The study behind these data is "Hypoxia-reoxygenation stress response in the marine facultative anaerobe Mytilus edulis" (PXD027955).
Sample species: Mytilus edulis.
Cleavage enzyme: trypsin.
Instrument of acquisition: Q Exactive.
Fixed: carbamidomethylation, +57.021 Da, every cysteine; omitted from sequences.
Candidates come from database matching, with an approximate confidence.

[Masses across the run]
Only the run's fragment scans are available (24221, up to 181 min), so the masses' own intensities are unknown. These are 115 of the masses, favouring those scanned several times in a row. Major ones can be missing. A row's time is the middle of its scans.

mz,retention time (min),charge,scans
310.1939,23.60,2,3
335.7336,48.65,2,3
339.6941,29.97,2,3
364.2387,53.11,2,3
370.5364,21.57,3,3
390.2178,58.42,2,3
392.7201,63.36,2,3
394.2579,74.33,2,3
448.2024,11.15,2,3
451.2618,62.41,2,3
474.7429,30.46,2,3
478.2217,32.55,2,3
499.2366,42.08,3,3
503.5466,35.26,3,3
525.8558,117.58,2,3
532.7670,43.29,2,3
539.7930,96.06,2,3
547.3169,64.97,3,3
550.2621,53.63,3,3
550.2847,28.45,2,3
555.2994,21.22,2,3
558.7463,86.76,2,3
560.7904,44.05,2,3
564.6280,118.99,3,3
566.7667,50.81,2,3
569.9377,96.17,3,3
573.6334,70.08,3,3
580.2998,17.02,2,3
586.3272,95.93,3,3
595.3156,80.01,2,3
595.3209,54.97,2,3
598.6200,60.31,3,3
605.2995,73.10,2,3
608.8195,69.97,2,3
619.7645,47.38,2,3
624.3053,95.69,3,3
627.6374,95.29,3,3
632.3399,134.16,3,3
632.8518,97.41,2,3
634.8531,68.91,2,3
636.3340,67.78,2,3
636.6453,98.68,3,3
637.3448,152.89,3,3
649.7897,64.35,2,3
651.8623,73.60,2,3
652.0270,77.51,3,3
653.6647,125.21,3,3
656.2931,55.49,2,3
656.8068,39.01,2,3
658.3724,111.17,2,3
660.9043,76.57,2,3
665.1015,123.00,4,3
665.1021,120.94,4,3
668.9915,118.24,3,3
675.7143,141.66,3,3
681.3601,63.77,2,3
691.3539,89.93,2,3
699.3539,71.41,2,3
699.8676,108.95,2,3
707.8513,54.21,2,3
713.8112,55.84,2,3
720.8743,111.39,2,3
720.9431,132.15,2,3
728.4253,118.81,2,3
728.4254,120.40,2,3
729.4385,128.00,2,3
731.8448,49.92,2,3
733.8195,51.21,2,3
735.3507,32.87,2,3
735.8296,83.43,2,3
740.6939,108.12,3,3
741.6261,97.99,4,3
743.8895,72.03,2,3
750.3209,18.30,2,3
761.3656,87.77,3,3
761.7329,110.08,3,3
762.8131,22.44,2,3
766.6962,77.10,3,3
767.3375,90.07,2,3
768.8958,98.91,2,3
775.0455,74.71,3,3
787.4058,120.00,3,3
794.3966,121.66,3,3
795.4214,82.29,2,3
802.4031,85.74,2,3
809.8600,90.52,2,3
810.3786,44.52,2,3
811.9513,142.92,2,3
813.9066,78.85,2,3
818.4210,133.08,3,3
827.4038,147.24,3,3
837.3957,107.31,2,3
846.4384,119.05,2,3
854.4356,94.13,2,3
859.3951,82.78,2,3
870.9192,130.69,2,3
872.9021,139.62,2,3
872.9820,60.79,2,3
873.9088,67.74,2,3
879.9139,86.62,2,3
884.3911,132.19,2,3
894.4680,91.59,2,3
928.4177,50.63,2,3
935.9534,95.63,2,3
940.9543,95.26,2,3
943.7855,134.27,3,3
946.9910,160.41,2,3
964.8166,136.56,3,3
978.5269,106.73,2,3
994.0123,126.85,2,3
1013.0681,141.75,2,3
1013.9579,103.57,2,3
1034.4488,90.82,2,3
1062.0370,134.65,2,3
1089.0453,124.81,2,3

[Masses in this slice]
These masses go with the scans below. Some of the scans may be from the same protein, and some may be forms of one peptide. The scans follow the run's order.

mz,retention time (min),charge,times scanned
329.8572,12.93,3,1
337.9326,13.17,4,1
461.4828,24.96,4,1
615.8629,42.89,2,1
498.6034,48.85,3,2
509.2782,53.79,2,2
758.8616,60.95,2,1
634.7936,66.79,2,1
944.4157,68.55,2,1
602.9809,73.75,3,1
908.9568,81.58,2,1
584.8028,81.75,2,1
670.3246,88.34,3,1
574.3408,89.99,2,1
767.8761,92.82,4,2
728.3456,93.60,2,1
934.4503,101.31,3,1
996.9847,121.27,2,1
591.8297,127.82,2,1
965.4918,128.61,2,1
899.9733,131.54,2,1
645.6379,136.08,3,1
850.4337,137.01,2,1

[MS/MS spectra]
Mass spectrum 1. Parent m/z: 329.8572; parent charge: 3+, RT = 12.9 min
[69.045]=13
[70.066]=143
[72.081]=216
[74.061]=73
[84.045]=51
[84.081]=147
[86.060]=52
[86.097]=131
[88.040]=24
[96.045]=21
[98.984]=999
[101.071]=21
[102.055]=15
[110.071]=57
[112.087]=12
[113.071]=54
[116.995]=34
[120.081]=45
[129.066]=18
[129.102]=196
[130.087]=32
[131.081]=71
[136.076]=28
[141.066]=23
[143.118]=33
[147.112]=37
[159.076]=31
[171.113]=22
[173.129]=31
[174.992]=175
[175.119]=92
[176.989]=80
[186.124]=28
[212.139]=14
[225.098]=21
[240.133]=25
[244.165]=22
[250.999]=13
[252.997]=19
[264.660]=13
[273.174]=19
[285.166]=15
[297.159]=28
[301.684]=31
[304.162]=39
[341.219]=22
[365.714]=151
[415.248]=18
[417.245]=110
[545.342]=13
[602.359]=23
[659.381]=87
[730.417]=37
Candidates, best first: {"GTVAGGKLER": "firm"}
Source protein: Elongation factor Tu, mitochondrial (MEDL_8704, A0A8S3QDV1)
Peak assignments: y1 = 175.119, y2 = 304.162, y3 = 417.245, y4 = 545.342, y4++ = 273.174, y5 = 602.359, y5++ = 301.684, y6 = 659.381, y7 = 730.417, y7++ = 365.714, y8++ = 415.248, b2 = 159.076, y4-NH3++ = 264.660, b2-H2O = 141.066, b3-H2O = 240.133, a2 = 131.081, imm(V) = 72.081, imm(T) = 74.061, imm(E-H2O) = 84.045, imm(K-NH3) = 84.081, imm(L/I) = 86.097, imm(E) = 102.055, imm(R-NH3) = 112.087

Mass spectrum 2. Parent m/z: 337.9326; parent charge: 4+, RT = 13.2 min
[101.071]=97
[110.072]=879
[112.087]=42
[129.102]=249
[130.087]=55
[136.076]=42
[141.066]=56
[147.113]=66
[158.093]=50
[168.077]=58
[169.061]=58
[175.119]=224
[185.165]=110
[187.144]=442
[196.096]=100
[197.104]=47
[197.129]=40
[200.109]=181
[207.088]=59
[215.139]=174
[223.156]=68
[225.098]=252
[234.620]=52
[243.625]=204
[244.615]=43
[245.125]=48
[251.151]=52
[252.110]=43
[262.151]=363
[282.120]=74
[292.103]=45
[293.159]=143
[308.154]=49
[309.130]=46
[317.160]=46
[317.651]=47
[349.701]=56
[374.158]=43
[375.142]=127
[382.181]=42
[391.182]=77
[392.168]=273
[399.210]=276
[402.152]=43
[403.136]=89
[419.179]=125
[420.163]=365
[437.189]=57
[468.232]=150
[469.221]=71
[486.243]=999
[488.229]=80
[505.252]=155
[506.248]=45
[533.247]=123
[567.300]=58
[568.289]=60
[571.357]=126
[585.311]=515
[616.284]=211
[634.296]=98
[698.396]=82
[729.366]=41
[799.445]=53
Candidates, best first: {"QGNHITLVSHSR": "firm"}
Source protein: Pyruvate dehydrogenase E1 component subunit beta (MEDL_38366, A0A8S3T3Y9)
Peak assignments: y1 = 175.119, y2 = 262.151, y3 = 399.210, y3++ = 200.109, y4 = 486.243, y4++ = 243.625, y5 = 585.311, y5++ = 293.159, y6 = 698.396, y6++ = 349.701, y7 = 799.445, b4 = 437.189, y2-NH3 = 245.125, y3-NH3 = 382.181, y4-H2O = 468.232, y4-H2O++ = 234.620, y5-H2O = 567.300, y5-NH3 = 568.289, b2-H2O = 168.077, b2-NH3 = 169.061, b3-H2O = 282.120, b4-H2O = 419.179, b4-NH3 = 420.163, b5-NH3 = 533.247, b6-NH3 = 634.296, b6-H2O++ = 317.160, b6-NH3++ = 317.651, a1 = 101.071, a2 = 158.093, internal IT-CO = 187.144, internal SH-CO = 197.104, internal IT-H2O = 197.129, internal SH-H2O = 207.088, internal IT = 215.139, internal HI-CO = 223.156, internal SH = 225.098, internal HI = 251.151, internal NH = 252.110, internal GNH = 309.130, imm(H) = 110.072, imm(R-NH3) = 112.087

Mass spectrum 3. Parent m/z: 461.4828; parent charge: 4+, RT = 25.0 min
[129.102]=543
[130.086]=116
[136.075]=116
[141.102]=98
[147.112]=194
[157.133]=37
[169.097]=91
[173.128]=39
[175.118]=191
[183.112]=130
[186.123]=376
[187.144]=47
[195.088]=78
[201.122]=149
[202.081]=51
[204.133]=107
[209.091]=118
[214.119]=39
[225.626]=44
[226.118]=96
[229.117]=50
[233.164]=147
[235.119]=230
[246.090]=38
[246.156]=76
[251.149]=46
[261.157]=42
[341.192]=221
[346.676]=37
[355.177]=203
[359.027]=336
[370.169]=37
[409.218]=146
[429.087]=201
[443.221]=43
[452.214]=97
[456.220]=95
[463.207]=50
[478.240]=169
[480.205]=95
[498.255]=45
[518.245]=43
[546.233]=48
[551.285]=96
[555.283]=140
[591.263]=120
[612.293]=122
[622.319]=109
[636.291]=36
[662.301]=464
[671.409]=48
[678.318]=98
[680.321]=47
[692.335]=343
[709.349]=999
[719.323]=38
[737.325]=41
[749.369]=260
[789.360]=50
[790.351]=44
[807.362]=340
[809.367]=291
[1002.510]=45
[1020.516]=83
Candidates, best first: {"DKPHMNVGTIGHVDHGK isolated at M+1": "firm"}
Source protein: Elongation factor Tu, mitochondrial (MEDL_8704, A0A8S3QDV1)
Peak assignments: y1 = 147.112, y2 = 204.133, y3 = 341.192, y4 = 456.220, y5 = 555.283, y6 = 692.335, y6++ = 346.676, y7 = 749.369, y10 = 1020.516, b4 = 478.240, y1-H2O = 129.102, y1-NH3 = 130.086, y2-H2O = 186.123, y10-H2O = 1002.510, y11-H2O++ = 551.285, b2-H2O = 226.118, b5-H2O = 591.263, internal TIGH = 409.218, internal PHMNVG = 636.291

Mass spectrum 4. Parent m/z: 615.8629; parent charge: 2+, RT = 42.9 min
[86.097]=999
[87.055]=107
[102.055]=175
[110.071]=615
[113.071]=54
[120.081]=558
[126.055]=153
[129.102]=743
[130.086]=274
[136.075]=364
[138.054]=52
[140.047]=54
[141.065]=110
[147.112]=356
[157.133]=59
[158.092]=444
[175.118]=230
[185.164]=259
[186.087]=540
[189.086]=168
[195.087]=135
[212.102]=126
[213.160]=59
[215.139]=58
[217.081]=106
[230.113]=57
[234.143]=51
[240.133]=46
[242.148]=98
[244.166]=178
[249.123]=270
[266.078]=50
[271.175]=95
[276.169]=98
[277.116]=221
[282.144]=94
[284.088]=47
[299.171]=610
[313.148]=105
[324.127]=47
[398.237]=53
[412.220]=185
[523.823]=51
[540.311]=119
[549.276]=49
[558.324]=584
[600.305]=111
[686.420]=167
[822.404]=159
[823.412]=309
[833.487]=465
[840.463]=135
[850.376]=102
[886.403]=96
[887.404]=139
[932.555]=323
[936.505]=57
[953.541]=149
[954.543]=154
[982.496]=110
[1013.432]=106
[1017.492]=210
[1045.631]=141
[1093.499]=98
Candidates, best first: {"NALVFKPTNVK": "firm"}
Source protein: VWA7 N-terminal domain-containing protein (MEDL_55518, A0A8S3UQD6)
Peak assignments: y1 = 147.112, y5 = 558.324, y6 = 686.420, y7 = 833.487, y8 = 932.555, y9 = 1045.631, b2 = 186.087, b3 = 299.171, b4 = 398.237, y1-H2O = 129.102, y1-NH3 = 130.086, y5-H2O = 540.311, b3-NH3 = 282.144, a1 = 87.055, a2 = 158.092, a3 = 271.175, internal LV-CO = 185.164, internal LV = 213.160, internal FK = 276.169, internal PTN = 313.148, internal PTNV = 412.220, imm(L/I) = 86.097, imm(F) = 120.081

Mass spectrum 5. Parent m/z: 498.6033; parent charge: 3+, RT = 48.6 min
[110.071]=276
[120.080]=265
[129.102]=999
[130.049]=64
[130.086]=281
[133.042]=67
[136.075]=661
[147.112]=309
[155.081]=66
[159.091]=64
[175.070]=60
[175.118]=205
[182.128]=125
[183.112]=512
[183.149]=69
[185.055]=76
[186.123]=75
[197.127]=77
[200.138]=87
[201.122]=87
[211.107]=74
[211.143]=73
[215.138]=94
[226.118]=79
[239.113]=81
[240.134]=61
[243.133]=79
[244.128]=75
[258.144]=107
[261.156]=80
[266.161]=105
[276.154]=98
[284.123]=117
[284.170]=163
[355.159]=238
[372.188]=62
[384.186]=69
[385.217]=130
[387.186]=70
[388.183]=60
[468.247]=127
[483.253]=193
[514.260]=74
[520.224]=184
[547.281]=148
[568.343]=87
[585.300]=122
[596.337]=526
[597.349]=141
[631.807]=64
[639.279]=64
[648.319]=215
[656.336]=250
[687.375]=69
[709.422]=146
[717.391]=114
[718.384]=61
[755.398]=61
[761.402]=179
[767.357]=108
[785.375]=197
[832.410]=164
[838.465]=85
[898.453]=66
Candidates, best first: {"KPGEAIIEAAETHK": "firm"}
Source protein: UspA domain-containing protein (MEDL_52804, A0A8S3UH44)
Peak assignments: y1 = 147.112, y2 = 284.170, y3 = 385.217, y4 = 514.260, y5 = 585.300, y6 = 656.336, y7 = 785.375, y8 = 898.453, b5 = 483.253, b6 = 596.337, b7 = 709.422, b8 = 838.465, y1-H2O = 129.102, y1-NH3 = 130.086, y2-H2O = 266.161, y7-H2O = 767.357, y7-H2O++ = 384.186, a6 = 568.343, internal PGE = 284.123, internal PGEA = 355.159, imm(H) = 110.071

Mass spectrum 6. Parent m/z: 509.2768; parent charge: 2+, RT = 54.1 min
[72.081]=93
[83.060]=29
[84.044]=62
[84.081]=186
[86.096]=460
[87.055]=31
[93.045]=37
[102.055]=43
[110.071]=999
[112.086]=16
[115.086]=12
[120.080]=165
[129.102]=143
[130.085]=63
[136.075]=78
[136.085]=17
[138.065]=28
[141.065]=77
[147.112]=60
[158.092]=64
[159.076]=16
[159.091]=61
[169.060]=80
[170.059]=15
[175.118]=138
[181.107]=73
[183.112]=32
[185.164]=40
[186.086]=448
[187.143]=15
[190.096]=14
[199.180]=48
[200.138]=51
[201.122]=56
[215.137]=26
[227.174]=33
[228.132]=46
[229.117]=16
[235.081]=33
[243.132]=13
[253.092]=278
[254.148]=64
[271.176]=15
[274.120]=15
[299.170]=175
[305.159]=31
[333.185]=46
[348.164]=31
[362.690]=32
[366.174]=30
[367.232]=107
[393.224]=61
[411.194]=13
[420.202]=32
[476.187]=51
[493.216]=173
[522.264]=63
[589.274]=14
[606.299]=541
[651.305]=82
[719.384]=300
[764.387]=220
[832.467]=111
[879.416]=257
Candidates, best first: {"ANLIICGTR": "firm"}
Source protein: UspA domain-containing protein (MEDL_52804, A0A8S3UH44)
Peak assignments: y1 = 175.118, y3 = 333.185, y4 = 493.216, y5 = 606.299, y6 = 719.384, y7 = 832.467, b2 = 186.086, b3 = 299.170, y4-NH3 = 476.187, y5-NH3 = 589.274, b2-NH3 = 169.060, a2 = 158.092, a3 = 271.176, imm(L/I) = 86.096, imm(N) = 87.055, imm(R-NH3) = 112.086

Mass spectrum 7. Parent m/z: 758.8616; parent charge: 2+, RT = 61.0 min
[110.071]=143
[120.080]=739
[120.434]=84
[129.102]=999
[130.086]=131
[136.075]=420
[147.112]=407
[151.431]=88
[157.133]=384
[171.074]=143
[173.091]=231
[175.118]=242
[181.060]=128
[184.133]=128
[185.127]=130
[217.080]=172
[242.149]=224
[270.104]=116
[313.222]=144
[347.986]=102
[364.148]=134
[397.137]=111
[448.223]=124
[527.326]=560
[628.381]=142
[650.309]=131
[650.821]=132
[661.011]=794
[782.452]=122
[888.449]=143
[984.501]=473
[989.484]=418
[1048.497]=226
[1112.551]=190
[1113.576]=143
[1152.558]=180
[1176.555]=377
Candidates, best first: {"TDFYTGGLRGDGEK isolated at M+1": "good"}
Source protein: Nuclear migration protein nudC (MEDL_232, A0A8S3PMK0)
Peak assignments: y1 = 147.112, y9 = 888.449, y10 = 989.484, y11 = 1152.558, y12++ = 650.309, b2 = 217.080, b3 = 364.148, y1-H2O = 129.102, y1-NH3 = 130.086, imm(F) = 120.080, imm(Y) = 136.075

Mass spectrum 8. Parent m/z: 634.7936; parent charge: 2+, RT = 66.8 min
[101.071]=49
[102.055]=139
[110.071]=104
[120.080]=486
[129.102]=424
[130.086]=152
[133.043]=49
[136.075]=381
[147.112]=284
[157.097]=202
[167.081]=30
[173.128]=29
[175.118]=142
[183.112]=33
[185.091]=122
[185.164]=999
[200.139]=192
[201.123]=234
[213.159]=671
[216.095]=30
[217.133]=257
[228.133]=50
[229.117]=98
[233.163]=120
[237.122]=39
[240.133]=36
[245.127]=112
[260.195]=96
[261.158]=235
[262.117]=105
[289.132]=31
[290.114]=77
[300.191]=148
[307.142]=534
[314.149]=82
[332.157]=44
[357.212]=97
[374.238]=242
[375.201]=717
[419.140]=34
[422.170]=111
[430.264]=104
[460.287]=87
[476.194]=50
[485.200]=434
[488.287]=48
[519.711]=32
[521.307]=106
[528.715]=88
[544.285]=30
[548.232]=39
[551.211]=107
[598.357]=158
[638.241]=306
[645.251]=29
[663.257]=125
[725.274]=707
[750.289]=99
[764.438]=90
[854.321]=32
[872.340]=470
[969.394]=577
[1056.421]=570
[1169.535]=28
Candidates, best first: {"VLSPFSSEDCK": "firm"}
Source protein: Pyruvate dehydrogenase E1 component subunit beta (MEDL_38366, A0A8S3T3Y9)
Peak assignments: y1 = 147.112, y2 = 307.142, y3 = 422.170, y4 = 551.211, y5 = 638.241, y6 = 725.274, y7 = 872.340, y8 = 969.394, y8++ = 485.200, y9 = 1056.421, y9++ = 528.715, b2 = 213.159, b3 = 300.191, y1-H2O = 129.102, y1-NH3 = 130.086, y2-H2O = 289.132, y2-NH3 = 290.114, y8-H2O++ = 476.194, y9-H2O++ = 519.711, a2 = 185.164, internal SP-CO = 157.097, internal SP-H2O = 167.081, internal LS-CO = 173.128, internal LS-H2O = 183.112, internal SP = 185.091, internal LS = 201.123, internal PF-CO = 217.133, internal PF = 245.127, internal SPF-H2O = 314.149, internal SPF = 332.157, internal SSED = 419.140, internal PFSSE = 548.232, internal PFSSED = 663.257, imm(E) = 102.055, imm(F) = 120.080, imm(C(cam)) = 133.043

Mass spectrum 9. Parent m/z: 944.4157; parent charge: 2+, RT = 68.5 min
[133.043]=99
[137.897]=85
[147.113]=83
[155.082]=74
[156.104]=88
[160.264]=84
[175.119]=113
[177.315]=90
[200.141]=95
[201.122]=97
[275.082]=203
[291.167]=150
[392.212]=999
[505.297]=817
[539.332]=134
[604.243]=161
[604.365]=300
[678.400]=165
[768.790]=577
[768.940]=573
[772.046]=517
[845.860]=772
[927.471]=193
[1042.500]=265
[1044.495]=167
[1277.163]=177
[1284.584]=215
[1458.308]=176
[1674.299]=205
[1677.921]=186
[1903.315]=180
Candidates, best first: {"SECNLNQDCYVITGSK": "firm"}
Source protein: NBEA (MEDL_22184, A0A8S3RF46)
Peak assignments: y1 = 147.113, y3 = 291.167, y4 = 392.212, y5 = 505.297, y6 = 604.365, y8 = 927.471, y9 = 1042.500, y11 = 1284.584, b5 = 604.243, imm(C(cam)) = 133.043

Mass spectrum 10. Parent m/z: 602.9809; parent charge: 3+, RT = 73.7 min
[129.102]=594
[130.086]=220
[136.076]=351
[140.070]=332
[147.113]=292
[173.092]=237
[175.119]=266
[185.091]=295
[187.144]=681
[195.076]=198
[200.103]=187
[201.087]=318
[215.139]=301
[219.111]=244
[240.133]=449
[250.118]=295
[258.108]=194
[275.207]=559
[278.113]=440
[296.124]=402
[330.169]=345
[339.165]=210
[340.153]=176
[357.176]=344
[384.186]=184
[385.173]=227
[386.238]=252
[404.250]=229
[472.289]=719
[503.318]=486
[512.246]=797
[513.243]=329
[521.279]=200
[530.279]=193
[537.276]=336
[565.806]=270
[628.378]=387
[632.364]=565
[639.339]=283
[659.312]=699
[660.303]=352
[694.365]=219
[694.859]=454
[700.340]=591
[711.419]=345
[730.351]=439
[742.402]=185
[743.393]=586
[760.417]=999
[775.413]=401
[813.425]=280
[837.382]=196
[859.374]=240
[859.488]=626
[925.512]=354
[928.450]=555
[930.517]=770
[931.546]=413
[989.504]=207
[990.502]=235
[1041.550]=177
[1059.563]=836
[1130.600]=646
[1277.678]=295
Candidates, best first: {"QTTAQFAEAVQEVEKK": "firm"}
Source protein: CHCHD3 (MEDL_54323, A0A8S3UF83)
Peak assignments: y1 = 147.113, y2 = 275.207, y3 = 404.250, y4 = 503.318, y5 = 632.364, y6 = 760.417, y7 = 859.488, y8 = 930.517, y9 = 1059.563, y10 = 1130.600, y10++ = 565.806, y11 = 1277.678, y11++ = 639.339, y1-H2O = 129.102, y1-NH3 = 130.086, y3-H2O = 386.238, y6-H2O = 742.402, y6-NH3 = 743.393, y9-H2O = 1041.550, y9-H2O++ = 521.279, y12-H2O++ = 694.365, y12-NH3++ = 694.859, b4-H2O = 384.186, b4-NH3 = 385.173, b5-H2O = 512.246, b6-H2O = 659.312, b6-NH3 = 660.303, b7-H2O = 730.351, internal TA = 173.092, internal AQ = 200.103, internal AE = 201.087, internal FA = 219.111, internal QE = 258.108, internal VQE-H2O = 339.165, internal VQE = 357.176
Apparently also in the isolation window: TLDVM(ox)GVPISR, 2+, precursor 602.33. Ions: y1 = 175.119, b2 = 215.139, y4 = 472.289, y6 = 628.378, y7 = 775.413, y9 = 989.504

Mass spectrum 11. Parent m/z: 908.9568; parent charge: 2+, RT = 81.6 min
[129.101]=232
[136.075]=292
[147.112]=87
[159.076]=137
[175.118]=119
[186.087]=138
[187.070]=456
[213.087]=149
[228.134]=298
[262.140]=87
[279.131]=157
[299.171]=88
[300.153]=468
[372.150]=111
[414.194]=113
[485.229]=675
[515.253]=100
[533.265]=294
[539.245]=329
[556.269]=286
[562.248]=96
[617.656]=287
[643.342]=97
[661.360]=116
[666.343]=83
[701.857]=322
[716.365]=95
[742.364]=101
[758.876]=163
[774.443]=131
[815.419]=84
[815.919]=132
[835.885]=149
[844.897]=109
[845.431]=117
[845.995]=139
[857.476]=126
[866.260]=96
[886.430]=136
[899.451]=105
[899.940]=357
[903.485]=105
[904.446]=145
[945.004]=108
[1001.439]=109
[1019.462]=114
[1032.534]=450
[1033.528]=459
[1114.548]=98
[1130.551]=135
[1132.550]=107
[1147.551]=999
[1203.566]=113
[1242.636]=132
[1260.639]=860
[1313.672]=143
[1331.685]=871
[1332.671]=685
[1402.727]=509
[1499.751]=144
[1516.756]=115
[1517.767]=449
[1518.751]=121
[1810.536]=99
Candidates, best first: {"DALNAAIDEEIKRDDK isolated at M+1": "firm"}
Source protein: Pyruvate dehydrogenase E1 component subunit beta (MEDL_38366, A0A8S3T3Y9)
Peak assignments: y1 = 147.112, y2 = 262.140, y4 = 533.265, y5 = 661.360, y6 = 774.443, y7 = 903.485, y8 = 1032.534, y9 = 1147.551, y10 = 1260.639, y11 = 1331.685, y11++ = 666.343, y12 = 1402.727, y12++ = 701.857, y13 = 1516.756, y13++ = 758.876, y14++ = 815.419, b2 = 187.070, b3 = 300.153, b4 = 414.194, b5 = 485.229, b6 = 556.269, y1-H2O = 129.101, y4-H2O = 515.253, y5-H2O = 643.342, y10-H2O = 1242.636, y11-H2O = 1313.672, y13-NH3 = 1499.751, b6-NH3 = 539.245, a2 = 159.076, prec-H2O++ = 899.451, prec-NH3++ = 899.940, internal NA = 186.087, internal LN = 228.134, internal ALN = 299.171, y14++ isotope = 815.919, y8 isotope = 1033.528, y13 isotope = 1517.767

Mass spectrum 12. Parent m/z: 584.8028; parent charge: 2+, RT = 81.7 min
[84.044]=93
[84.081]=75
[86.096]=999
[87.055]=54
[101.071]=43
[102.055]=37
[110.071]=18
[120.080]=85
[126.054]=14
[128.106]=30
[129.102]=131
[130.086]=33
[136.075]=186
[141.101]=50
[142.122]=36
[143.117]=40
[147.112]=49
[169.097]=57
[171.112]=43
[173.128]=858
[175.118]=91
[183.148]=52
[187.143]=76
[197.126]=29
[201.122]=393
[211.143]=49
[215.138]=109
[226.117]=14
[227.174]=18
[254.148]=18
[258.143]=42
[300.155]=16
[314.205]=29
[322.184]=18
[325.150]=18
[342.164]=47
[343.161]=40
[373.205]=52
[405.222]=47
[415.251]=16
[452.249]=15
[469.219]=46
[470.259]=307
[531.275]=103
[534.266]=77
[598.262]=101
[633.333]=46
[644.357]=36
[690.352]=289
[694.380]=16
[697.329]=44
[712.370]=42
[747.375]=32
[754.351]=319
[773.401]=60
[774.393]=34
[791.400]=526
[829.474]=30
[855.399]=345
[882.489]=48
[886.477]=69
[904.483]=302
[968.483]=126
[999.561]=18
Candidates, best first: {"SIITGVEM(ox)FR": "firm"}
Source protein: Elongation factor Tu, mitochondrial (MEDL_8704, A0A8S3QDV1)
Peak assignments: y1 = 175.118, y2 = 322.184, y3 = 469.219, y4 = 598.262, y5 = 697.329, y6 = 754.351, y7 = 855.399, y8 = 968.483, b2 = 201.122, b3 = 314.205, b4 = 415.251, y3-CH4SO = 405.222, y4-CH4SO = 534.266, y5-CH4SO = 633.333, y6-CH4SO = 690.352, y7-CH4SO = 791.400, y8-CH4SO = 904.483, a2 = 173.128, internal IT-CO = 187.143, internal IT-H2O = 197.126, internal IT = 215.138, internal II = 227.174, internal TGV = 258.143, imm(E-H2O) = 84.044, imm(L/I) = 86.096, imm(E) = 102.055, imm(F) = 120.080

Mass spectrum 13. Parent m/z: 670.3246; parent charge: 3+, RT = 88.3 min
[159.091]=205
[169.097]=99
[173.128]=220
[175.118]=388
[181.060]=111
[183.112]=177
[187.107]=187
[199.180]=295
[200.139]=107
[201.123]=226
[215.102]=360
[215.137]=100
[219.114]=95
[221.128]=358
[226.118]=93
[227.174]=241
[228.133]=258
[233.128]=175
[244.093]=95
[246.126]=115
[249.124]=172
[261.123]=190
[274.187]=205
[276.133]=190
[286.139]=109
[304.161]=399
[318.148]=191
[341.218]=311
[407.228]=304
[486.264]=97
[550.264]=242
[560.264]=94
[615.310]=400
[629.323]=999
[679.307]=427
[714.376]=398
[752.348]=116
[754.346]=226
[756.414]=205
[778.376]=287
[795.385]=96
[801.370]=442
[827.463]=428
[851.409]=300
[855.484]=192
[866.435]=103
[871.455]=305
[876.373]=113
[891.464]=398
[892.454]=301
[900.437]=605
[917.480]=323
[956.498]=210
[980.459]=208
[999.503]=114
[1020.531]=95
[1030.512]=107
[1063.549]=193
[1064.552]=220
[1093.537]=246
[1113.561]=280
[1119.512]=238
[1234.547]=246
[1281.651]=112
Candidates, best first: {"VDAADKEM(ox)LELVEM(ox)EVR": "firm"}
Source protein: Elongation factor Tu, mitochondrial (MEDL_8704, A0A8S3QDV1)
Peak assignments: y1 = 175.118, y2 = 274.187, y4 = 550.264, y5 = 679.307, y6 = 778.376, y7 = 891.464, b2 = 215.102, b3 = 286.139, b8 = 876.373, y4-CH4SO = 486.264, y5-CH4SO = 615.310, y6-CH4SO = 714.376, y7-CH4SO = 827.463, y8-CH4SO = 956.498, a2 = 187.107

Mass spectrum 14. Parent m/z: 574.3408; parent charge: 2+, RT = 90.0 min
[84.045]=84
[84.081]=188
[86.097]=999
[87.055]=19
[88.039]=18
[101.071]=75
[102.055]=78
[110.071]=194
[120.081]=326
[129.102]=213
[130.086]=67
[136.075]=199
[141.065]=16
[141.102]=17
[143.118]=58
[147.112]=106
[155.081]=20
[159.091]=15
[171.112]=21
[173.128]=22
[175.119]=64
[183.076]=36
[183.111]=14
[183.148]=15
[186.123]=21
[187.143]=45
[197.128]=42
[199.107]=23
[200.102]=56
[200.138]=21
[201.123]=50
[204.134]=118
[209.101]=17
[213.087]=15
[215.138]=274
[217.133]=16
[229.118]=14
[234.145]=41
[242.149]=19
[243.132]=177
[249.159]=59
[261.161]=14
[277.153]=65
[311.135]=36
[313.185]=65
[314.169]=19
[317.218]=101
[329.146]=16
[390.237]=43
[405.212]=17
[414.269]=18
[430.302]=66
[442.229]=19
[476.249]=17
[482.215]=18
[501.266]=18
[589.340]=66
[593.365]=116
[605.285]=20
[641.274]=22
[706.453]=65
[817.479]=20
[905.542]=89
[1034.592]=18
Candidates, best first: {"IEAQIYLLGK": "firm"}
Source protein: Elongation factor Tu, mitochondrial (MEDL_8704, A0A8S3QDV1)
Peak assignments: y1 = 147.112, y2 = 204.134, y3 = 317.218, y4 = 430.302, y5 = 593.365, y6 = 706.453, y8 = 905.542, y9 = 1034.592, b2 = 243.132, b3 = 314.169, b4 = 442.229, y1-H2O = 129.102, y1-NH3 = 130.086, y2-H2O = 186.123, y7-NH3 = 817.479, a2 = 215.138, internal LG-CO = 143.118, internal LG = 171.112, internal AQ = 200.102, internal QI = 242.149, internal IY-CO = 249.159, internal IY = 277.153, internal EAQ-H2O = 311.135, internal AQI = 313.185, internal EAQ = 329.146, internal IYL = 390.237, internal QIY = 405.212, internal AQIY = 476.249, imm(E-H2O) = 84.045, imm(K-NH3) = 84.081, imm(L/I) = 86.097, imm(Q) = 101.071, imm(E) = 102.055, imm(Y) = 136.075

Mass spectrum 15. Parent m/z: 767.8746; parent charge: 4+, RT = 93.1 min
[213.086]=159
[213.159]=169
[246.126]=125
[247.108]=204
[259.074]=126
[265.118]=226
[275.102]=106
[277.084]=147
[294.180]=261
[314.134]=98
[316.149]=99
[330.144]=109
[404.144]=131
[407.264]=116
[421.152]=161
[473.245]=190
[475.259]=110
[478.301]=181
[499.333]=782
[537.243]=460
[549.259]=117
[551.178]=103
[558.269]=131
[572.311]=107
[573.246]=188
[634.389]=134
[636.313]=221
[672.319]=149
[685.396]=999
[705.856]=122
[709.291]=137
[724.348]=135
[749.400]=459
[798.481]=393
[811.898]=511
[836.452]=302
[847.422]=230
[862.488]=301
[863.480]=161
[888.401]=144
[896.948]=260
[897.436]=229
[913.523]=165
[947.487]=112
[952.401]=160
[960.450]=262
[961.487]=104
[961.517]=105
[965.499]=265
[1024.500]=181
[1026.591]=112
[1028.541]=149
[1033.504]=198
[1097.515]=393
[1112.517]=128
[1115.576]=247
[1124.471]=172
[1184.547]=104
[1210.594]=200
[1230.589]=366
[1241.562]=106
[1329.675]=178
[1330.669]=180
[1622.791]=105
Candidates, best first: unassigned

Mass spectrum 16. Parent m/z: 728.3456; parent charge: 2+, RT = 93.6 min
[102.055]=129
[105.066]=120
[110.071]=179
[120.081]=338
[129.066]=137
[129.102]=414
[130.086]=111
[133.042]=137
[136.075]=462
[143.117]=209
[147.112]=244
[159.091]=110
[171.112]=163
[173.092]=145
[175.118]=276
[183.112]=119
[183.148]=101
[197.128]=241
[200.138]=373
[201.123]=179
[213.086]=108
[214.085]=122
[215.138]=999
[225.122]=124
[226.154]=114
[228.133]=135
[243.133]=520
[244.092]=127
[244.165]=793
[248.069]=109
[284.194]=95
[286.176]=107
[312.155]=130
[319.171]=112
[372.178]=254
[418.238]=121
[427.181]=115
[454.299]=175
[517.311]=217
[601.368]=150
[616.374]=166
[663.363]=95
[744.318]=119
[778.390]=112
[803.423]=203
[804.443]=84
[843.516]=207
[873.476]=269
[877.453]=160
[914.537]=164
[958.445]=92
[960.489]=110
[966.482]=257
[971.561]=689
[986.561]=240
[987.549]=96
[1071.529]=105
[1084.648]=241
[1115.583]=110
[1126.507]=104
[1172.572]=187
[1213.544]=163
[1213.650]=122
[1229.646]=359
Candidates, best first: {"EISCYSDFPIPK": "firm"}
Source protein: Flavin-containing monooxygenase (MEDL_14074, A0A8S3QUC0)
Peak assignments: y1 = 147.112, y2 = 244.165, y4 = 454.299, y5 = 601.368, y7 = 803.423, y8 = 966.482, y9 = 1126.507, y10 = 1213.544, b2 = 243.133, y1-H2O = 129.102, y1-NH3 = 130.086, y2-H2O = 226.154, b2-H2O = 225.122, b3-H2O = 312.155, a1 = 102.055, a2 = 215.138, imm(F) = 120.081, imm(C(cam)) = 133.042, imm(Y) = 136.075

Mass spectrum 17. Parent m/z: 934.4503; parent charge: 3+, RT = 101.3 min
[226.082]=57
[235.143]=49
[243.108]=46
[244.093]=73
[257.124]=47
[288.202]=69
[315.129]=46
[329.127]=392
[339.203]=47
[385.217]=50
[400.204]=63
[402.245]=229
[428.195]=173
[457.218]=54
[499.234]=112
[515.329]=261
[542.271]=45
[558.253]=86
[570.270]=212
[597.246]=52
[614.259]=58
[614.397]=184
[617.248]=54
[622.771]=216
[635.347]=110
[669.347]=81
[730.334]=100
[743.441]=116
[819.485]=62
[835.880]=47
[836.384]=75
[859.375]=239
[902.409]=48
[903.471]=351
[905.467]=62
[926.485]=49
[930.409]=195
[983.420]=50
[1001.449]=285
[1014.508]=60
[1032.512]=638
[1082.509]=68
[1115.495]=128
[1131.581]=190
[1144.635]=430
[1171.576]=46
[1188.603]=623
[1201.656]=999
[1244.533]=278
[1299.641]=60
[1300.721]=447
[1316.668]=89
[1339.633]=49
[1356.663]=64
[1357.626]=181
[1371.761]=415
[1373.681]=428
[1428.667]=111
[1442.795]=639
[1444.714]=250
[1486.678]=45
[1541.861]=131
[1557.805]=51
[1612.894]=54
Candidates, best first: {"YVGHCLEAANELAGQGVECEVINLR": "firm"}
Source protein: Pyruvate dehydrogenase E1 component subunit beta (MEDL_38366, A0A8S3T3Y9)
Peak assignments: y2 = 288.202, y3 = 402.245, y4 = 515.329, y5 = 614.397, y6 = 743.441, y7 = 903.471, y8 = 1032.512, y9 = 1131.581, y10 = 1188.603, y11 = 1316.668, y12 = 1373.681, y13 = 1444.714, y14 = 1557.805, b4 = 457.218, b5 = 617.248, b6 = 730.334, b7 = 859.375, b8 = 930.409, b9 = 1001.449, b10 = 1115.495, b10++ = 558.253, b11 = 1244.533, b11++ = 622.771, b12 = 1357.626, b13 = 1428.667, b16++ = 835.880, y3-NH3 = 385.217, y8-H2O = 1014.508, y10-NH3 = 1171.576, y11-NH3 = 1299.641, y12-NH3 = 1356.663, b11-NH3++ = 614.259, a2 = 235.143, internal NE-H2O = 226.082, internal GQG = 243.108, internal NE = 244.093, internal AAN = 257.124, internal ANE = 315.129, b16++ isotope = 836.384

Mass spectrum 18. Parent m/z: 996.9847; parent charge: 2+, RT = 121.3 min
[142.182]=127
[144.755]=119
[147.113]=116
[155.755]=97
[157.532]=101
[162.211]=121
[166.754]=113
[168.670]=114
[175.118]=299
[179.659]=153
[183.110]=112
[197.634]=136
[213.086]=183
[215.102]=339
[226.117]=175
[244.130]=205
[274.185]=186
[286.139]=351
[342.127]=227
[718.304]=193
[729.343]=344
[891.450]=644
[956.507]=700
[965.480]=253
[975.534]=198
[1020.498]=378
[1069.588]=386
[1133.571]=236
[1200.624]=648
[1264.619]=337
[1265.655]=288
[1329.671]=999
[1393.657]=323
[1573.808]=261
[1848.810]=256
Compared with scan 13, the neutral mass is about 16.00 Da lighter. The peaks in common include scan 13's b2, b3, y1, y2 and y7.
Candidates, best first: {"VDAADKEMLELVEM(ox)EVR": "firm"}
Source protein: Elongation factor Tu, mitochondrial (MEDL_8704, A0A8S3QDV1)
Peak assignments: y1 = 175.118, y2 = 274.185, y7 = 891.450, y8 = 1020.498, y9 = 1133.571, y10 = 1264.619, y11 = 1393.657, b2 = 215.102, b3 = 286.139, b7 = 729.343, y9-CH4SO = 1069.588, y10-CH4SO = 1200.624, y11-CH4SO = 1329.671

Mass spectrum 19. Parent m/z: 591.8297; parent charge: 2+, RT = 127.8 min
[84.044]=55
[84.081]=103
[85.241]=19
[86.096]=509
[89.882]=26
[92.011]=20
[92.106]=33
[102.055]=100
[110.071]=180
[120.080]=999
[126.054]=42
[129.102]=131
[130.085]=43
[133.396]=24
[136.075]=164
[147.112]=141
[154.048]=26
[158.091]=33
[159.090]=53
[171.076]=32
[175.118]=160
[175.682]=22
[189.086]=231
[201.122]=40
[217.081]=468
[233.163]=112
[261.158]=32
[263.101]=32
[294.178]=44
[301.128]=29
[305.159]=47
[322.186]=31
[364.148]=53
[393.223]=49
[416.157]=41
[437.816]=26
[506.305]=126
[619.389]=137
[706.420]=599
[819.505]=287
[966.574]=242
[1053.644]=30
Candidates, best first: {"SEFLSILAFR": "firm"}
Source protein: Nucleoside diphosphate-linked moiety X motif 6 (MEDL_36515, A0A8S3SU93)
Peak assignments: y1 = 175.118, y2 = 322.186, y3 = 393.223, y4 = 506.305, y5 = 619.389, y6 = 706.420, y7 = 819.505, y8 = 966.574, b2 = 217.081, b3 = 364.148, y1-NH3 = 158.091, y2-NH3 = 305.159, a2 = 189.086, internal LS = 201.122, internal FL-CO = 233.163, internal FL = 261.158, imm(E-H2O) = 84.044, imm(L/I) = 86.096, imm(E) = 102.055, imm(F) = 120.080

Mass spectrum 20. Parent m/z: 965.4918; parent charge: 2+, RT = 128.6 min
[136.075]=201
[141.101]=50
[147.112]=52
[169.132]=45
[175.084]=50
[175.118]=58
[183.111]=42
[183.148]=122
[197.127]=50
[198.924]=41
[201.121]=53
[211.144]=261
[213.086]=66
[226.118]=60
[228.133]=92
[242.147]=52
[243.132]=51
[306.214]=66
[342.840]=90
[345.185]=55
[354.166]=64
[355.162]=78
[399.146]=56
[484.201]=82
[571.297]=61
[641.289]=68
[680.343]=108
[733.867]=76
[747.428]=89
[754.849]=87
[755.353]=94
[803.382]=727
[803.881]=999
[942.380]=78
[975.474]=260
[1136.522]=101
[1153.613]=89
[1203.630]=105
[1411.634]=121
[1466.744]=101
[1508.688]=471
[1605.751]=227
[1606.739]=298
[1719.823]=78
Candidates, best first: {"LPLPPGAFSTLWESEER isolated at M+1": "good"}
Source protein: Acyl-CoA synthetase short-chain family member 3, mitochondrial (MEDL_46943, A0A8S3TLE0)
Peak assignments: y1 = 175.118, y9 = 1136.522, y12 = 1411.634, y13 = 1508.688, y13++ = 754.849, y14 = 1605.751, y14++ = 803.382, b2 = 211.144, b3-H2O = 306.214, a2 = 183.148, internal PGA = 226.118, y13++ isotope = 755.353, y14++ isotope = 803.881

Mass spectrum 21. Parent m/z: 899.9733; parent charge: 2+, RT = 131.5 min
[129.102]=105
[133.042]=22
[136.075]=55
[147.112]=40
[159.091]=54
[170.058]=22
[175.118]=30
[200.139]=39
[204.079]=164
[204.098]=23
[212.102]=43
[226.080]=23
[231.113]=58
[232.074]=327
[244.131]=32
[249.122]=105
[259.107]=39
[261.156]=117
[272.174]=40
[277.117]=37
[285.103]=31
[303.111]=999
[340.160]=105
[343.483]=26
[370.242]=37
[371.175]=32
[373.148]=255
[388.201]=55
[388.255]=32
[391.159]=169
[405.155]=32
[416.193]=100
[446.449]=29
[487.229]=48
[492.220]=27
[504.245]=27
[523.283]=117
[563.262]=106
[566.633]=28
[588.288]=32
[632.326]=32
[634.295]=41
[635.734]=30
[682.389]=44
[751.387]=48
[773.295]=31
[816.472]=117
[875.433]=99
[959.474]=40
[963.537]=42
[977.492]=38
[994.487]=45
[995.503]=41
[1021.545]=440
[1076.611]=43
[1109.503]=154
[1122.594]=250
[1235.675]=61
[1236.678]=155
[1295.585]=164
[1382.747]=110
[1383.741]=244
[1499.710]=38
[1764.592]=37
Candidates, best first: {"CAAIFITPNQFFQLK isolated at M+1": "firm"}
Source protein: VWA7 N-terminal domain-containing protein (MEDL_55518, A0A8S3UQD6)
Peak assignments: y1 = 147.112, y3 = 388.255, y5 = 682.389, y8 = 1021.545, y9 = 1122.594, y10 = 1235.675, y11 = 1382.747, b2 = 232.074, b3 = 303.111, b4 = 416.193, b5 = 563.262, y1-H2O = 129.102, y3-H2O = 370.242, b3-H2O = 285.103, a1 = 133.042, a2 = 204.079, a4 = 388.201, internal PN = 212.102, internal PNQ = 340.160, internal PNQF = 487.229, internal PNQFF = 634.295, y10 isotope = 1236.678, y11 isotope = 1383.741

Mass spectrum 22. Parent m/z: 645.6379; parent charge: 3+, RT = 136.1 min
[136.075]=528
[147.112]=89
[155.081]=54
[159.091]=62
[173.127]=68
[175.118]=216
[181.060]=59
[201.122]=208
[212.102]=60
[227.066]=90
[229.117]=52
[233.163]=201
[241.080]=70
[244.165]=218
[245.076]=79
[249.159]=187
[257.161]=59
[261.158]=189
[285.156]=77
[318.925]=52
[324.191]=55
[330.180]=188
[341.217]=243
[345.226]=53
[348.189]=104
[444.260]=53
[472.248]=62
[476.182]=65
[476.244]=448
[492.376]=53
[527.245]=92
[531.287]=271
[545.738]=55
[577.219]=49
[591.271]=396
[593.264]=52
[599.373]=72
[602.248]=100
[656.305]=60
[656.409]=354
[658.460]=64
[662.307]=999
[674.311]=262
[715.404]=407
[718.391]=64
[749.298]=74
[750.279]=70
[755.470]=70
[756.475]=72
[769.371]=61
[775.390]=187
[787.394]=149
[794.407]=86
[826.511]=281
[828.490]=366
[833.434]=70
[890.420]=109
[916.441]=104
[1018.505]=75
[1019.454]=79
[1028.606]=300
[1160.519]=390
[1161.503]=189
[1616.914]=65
Candidates, best first: {"FPGGLSDLEEDIADTAER": "firm"}
Source protein: Nucleoside diphosphate-linked moiety X motif 6 (MEDL_36515, A0A8S3SU93)
Peak assignments: y1 = 175.118, y4 = 476.244, y5 = 591.271, y6 = 662.307, y7 = 775.390, y8 = 890.420, y9 = 1019.454, b5 = 472.248, b7 = 674.311, b8 = 787.394, b9 = 916.441, b11 = 1160.519, b7-H2O = 656.305, a5 = 444.260, internal PGG = 212.102, internal PGGLSD = 527.245
Apparently also in the isolation window: LFSLLALGEIGR, 2+, precursor 644.89. Ions: b2 = 261.158, b3 = 348.189, y5 = 531.287, y7 = 715.404, y8 = 828.490, y10 = 1028.606

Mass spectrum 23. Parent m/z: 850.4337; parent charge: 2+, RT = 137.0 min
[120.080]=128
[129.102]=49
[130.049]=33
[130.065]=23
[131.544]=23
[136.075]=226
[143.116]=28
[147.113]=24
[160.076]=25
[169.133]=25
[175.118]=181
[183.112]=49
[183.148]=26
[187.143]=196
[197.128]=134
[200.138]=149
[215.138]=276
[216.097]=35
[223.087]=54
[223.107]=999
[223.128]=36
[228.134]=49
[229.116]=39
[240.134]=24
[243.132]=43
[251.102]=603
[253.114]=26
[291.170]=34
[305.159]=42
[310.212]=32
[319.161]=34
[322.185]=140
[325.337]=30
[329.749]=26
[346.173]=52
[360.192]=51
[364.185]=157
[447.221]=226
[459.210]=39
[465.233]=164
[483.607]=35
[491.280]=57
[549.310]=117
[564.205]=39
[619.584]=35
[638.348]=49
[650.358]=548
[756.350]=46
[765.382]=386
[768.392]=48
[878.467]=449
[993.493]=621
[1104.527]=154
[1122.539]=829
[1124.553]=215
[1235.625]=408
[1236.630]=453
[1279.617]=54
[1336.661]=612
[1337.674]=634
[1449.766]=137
Candidates, best first: {"SYLTLEDIDTNIFR": "firm"}
Source protein: ACOT8 (MEDL_21854, A0A8S3RMG4)
Peak assignments: y1 = 175.118, y2 = 322.185, y4 = 549.310, y5 = 650.358, y6 = 765.382, y7 = 878.467, y8 = 993.493, y9 = 1122.539, y10 = 1235.625, y11 = 1336.661, y12 = 1449.766, b2 = 251.102, b3 = 364.185, b4 = 465.233, y2-NH3 = 305.159, y9-H2O = 1104.527, b3-H2O = 346.173, b4-H2O = 447.221, a2 = 223.107, internal LT-CO = 187.143, internal LT-H2O = 197.128, internal NI-CO = 200.138, internal LT = 215.138, internal TN = 216.097, internal NI = 228.134, internal DI = 229.116, internal LE = 243.132, internal YLTL = 491.280, imm(F) = 120.080, imm(Y) = 136.075, y10 isotope = 1236.630, y11 isotope = 1337.674

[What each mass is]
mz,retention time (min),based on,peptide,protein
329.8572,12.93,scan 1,GTVAGGKLER,"Elongation factor Tu, mitochondrial (A0A8S3QDV1)"
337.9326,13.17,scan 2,QGNHITLVSHSR,Pyruvate dehydrogenase E1 component subunit beta (A0A8S3T3Y9)
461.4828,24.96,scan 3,DKPHMNVGTIGHVDHGK isolated at M+1,"Elongation factor Tu, mitochondrial (A0A8S3QDV1)"
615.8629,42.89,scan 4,NALVFKPTNVK,VWA7 N-terminal domain-containing protein (A0A8S3UQD6)
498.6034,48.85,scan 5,KPGEAIIEAAETHK,UspA domain-containing protein (A0A8S3UH44)
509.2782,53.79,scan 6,ANLIICGTR,UspA domain-containing protein (A0A8S3UH44)
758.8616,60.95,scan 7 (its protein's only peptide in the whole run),TDFYTGGLRGDGEK isolated at M+1,Nuclear migration protein nudC (A0A8S3PMK0) (rests on one peptide)
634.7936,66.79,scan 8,VLSPFSSEDCK,Pyruvate dehydrogenase E1 component subunit beta (A0A8S3T3Y9)
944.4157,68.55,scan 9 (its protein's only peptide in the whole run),SECNLNQDCYVITGSK,NBEA (A0A8S3RF46) (rests on one peptide)
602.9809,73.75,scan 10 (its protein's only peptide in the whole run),QTTAQFAEAVQEVEKK,CHCHD3 (A0A8S3UF83) (rests on one peptide)
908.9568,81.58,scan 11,DALNAAIDEEIKRDDK isolated at M+1,Pyruvate dehydrogenase E1 component subunit beta (A0A8S3T3Y9)
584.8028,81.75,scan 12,SIITGVEM(ox)FR,"Elongation factor Tu, mitochondrial (A0A8S3QDV1)"
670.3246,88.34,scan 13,VDAADKEM(ox)LELVEM(ox)EVR,"Elongation factor Tu, mitochondrial (A0A8S3QDV1)"
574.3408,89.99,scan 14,IEAQIYLLGK,"Elongation factor Tu, mitochondrial (A0A8S3QDV1)"
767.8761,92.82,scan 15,unknown,-
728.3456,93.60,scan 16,EISCYSDFPIPK,Flavin-containing monooxygenase (A0A8S3QUC0)
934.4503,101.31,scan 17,YVGHCLEAANELAGQGVECEVINLR,Pyruvate dehydrogenase E1 component subunit beta (A0A8S3T3Y9)
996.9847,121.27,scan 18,VDAADKEMLELVEM(ox)EVR,"Elongation factor Tu, mitochondrial (A0A8S3QDV1)"
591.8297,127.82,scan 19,SEFLSILAFR,Nucleoside diphosphate-linked moiety X motif 6 (A0A8S3SU93)
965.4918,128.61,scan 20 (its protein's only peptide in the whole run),LPLPPGAFSTLWESEER isolated at M+1,"Acyl-CoA synthetase short-chain family member 3, mitochondrial (A0A8S3TLE0) (rests on one peptide)"
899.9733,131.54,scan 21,CAAIFITPNQFFQLK isolated at M+1,VWA7 N-terminal domain-containing protein (A0A8S3UQD6)
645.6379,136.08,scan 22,FPGGLSDLEEDIADTAER,Nucleoside diphosphate-linked moiety X motif 6 (A0A8S3SU93)
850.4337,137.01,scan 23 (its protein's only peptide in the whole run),SYLTLEDIDTNIFR,ACOT8 (A0A8S3RMG4) (rests on one peptide)

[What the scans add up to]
- Scans 1, 3, 12, 13, 14 and 18: 5 peptides of Elongation factor Tu, mitochondrial (MEDL_8704, A0A8S3QDV1). These scans cover residues 69-85, 198-214, 286-295, 315-324 and 366-375 of its 481 residues.
- Scans 2, 8, 11 and 17: 4 peptides of Pyruvate dehydrogenase E1 component subunit beta (MEDL_38366, A0A8S3T3Y9). These scans cover residues 37-52, 174-184 and 233-269 of its 360 residues.
- Scans 4 and 21: 2 peptides of VWA7 N-terminal domain-containing protein (MEDL_55518, A0A8S3UQD6). These scans cover residues 345-359 and 374-384 of its 672 residues.
- Scans 5 and 6: 2 peptides of UspA domain-containing protein (MEDL_52804, A0A8S3UH44). These scans cover residues 135-157 of its 170 residues.
- Scans 19 and 22: 2 peptides of Nucleoside diphosphate-linked moiety X motif 6 (MEDL_36515, A0A8S3SU93). These scans cover residues 234-251 and 261-270 of its 368 residues.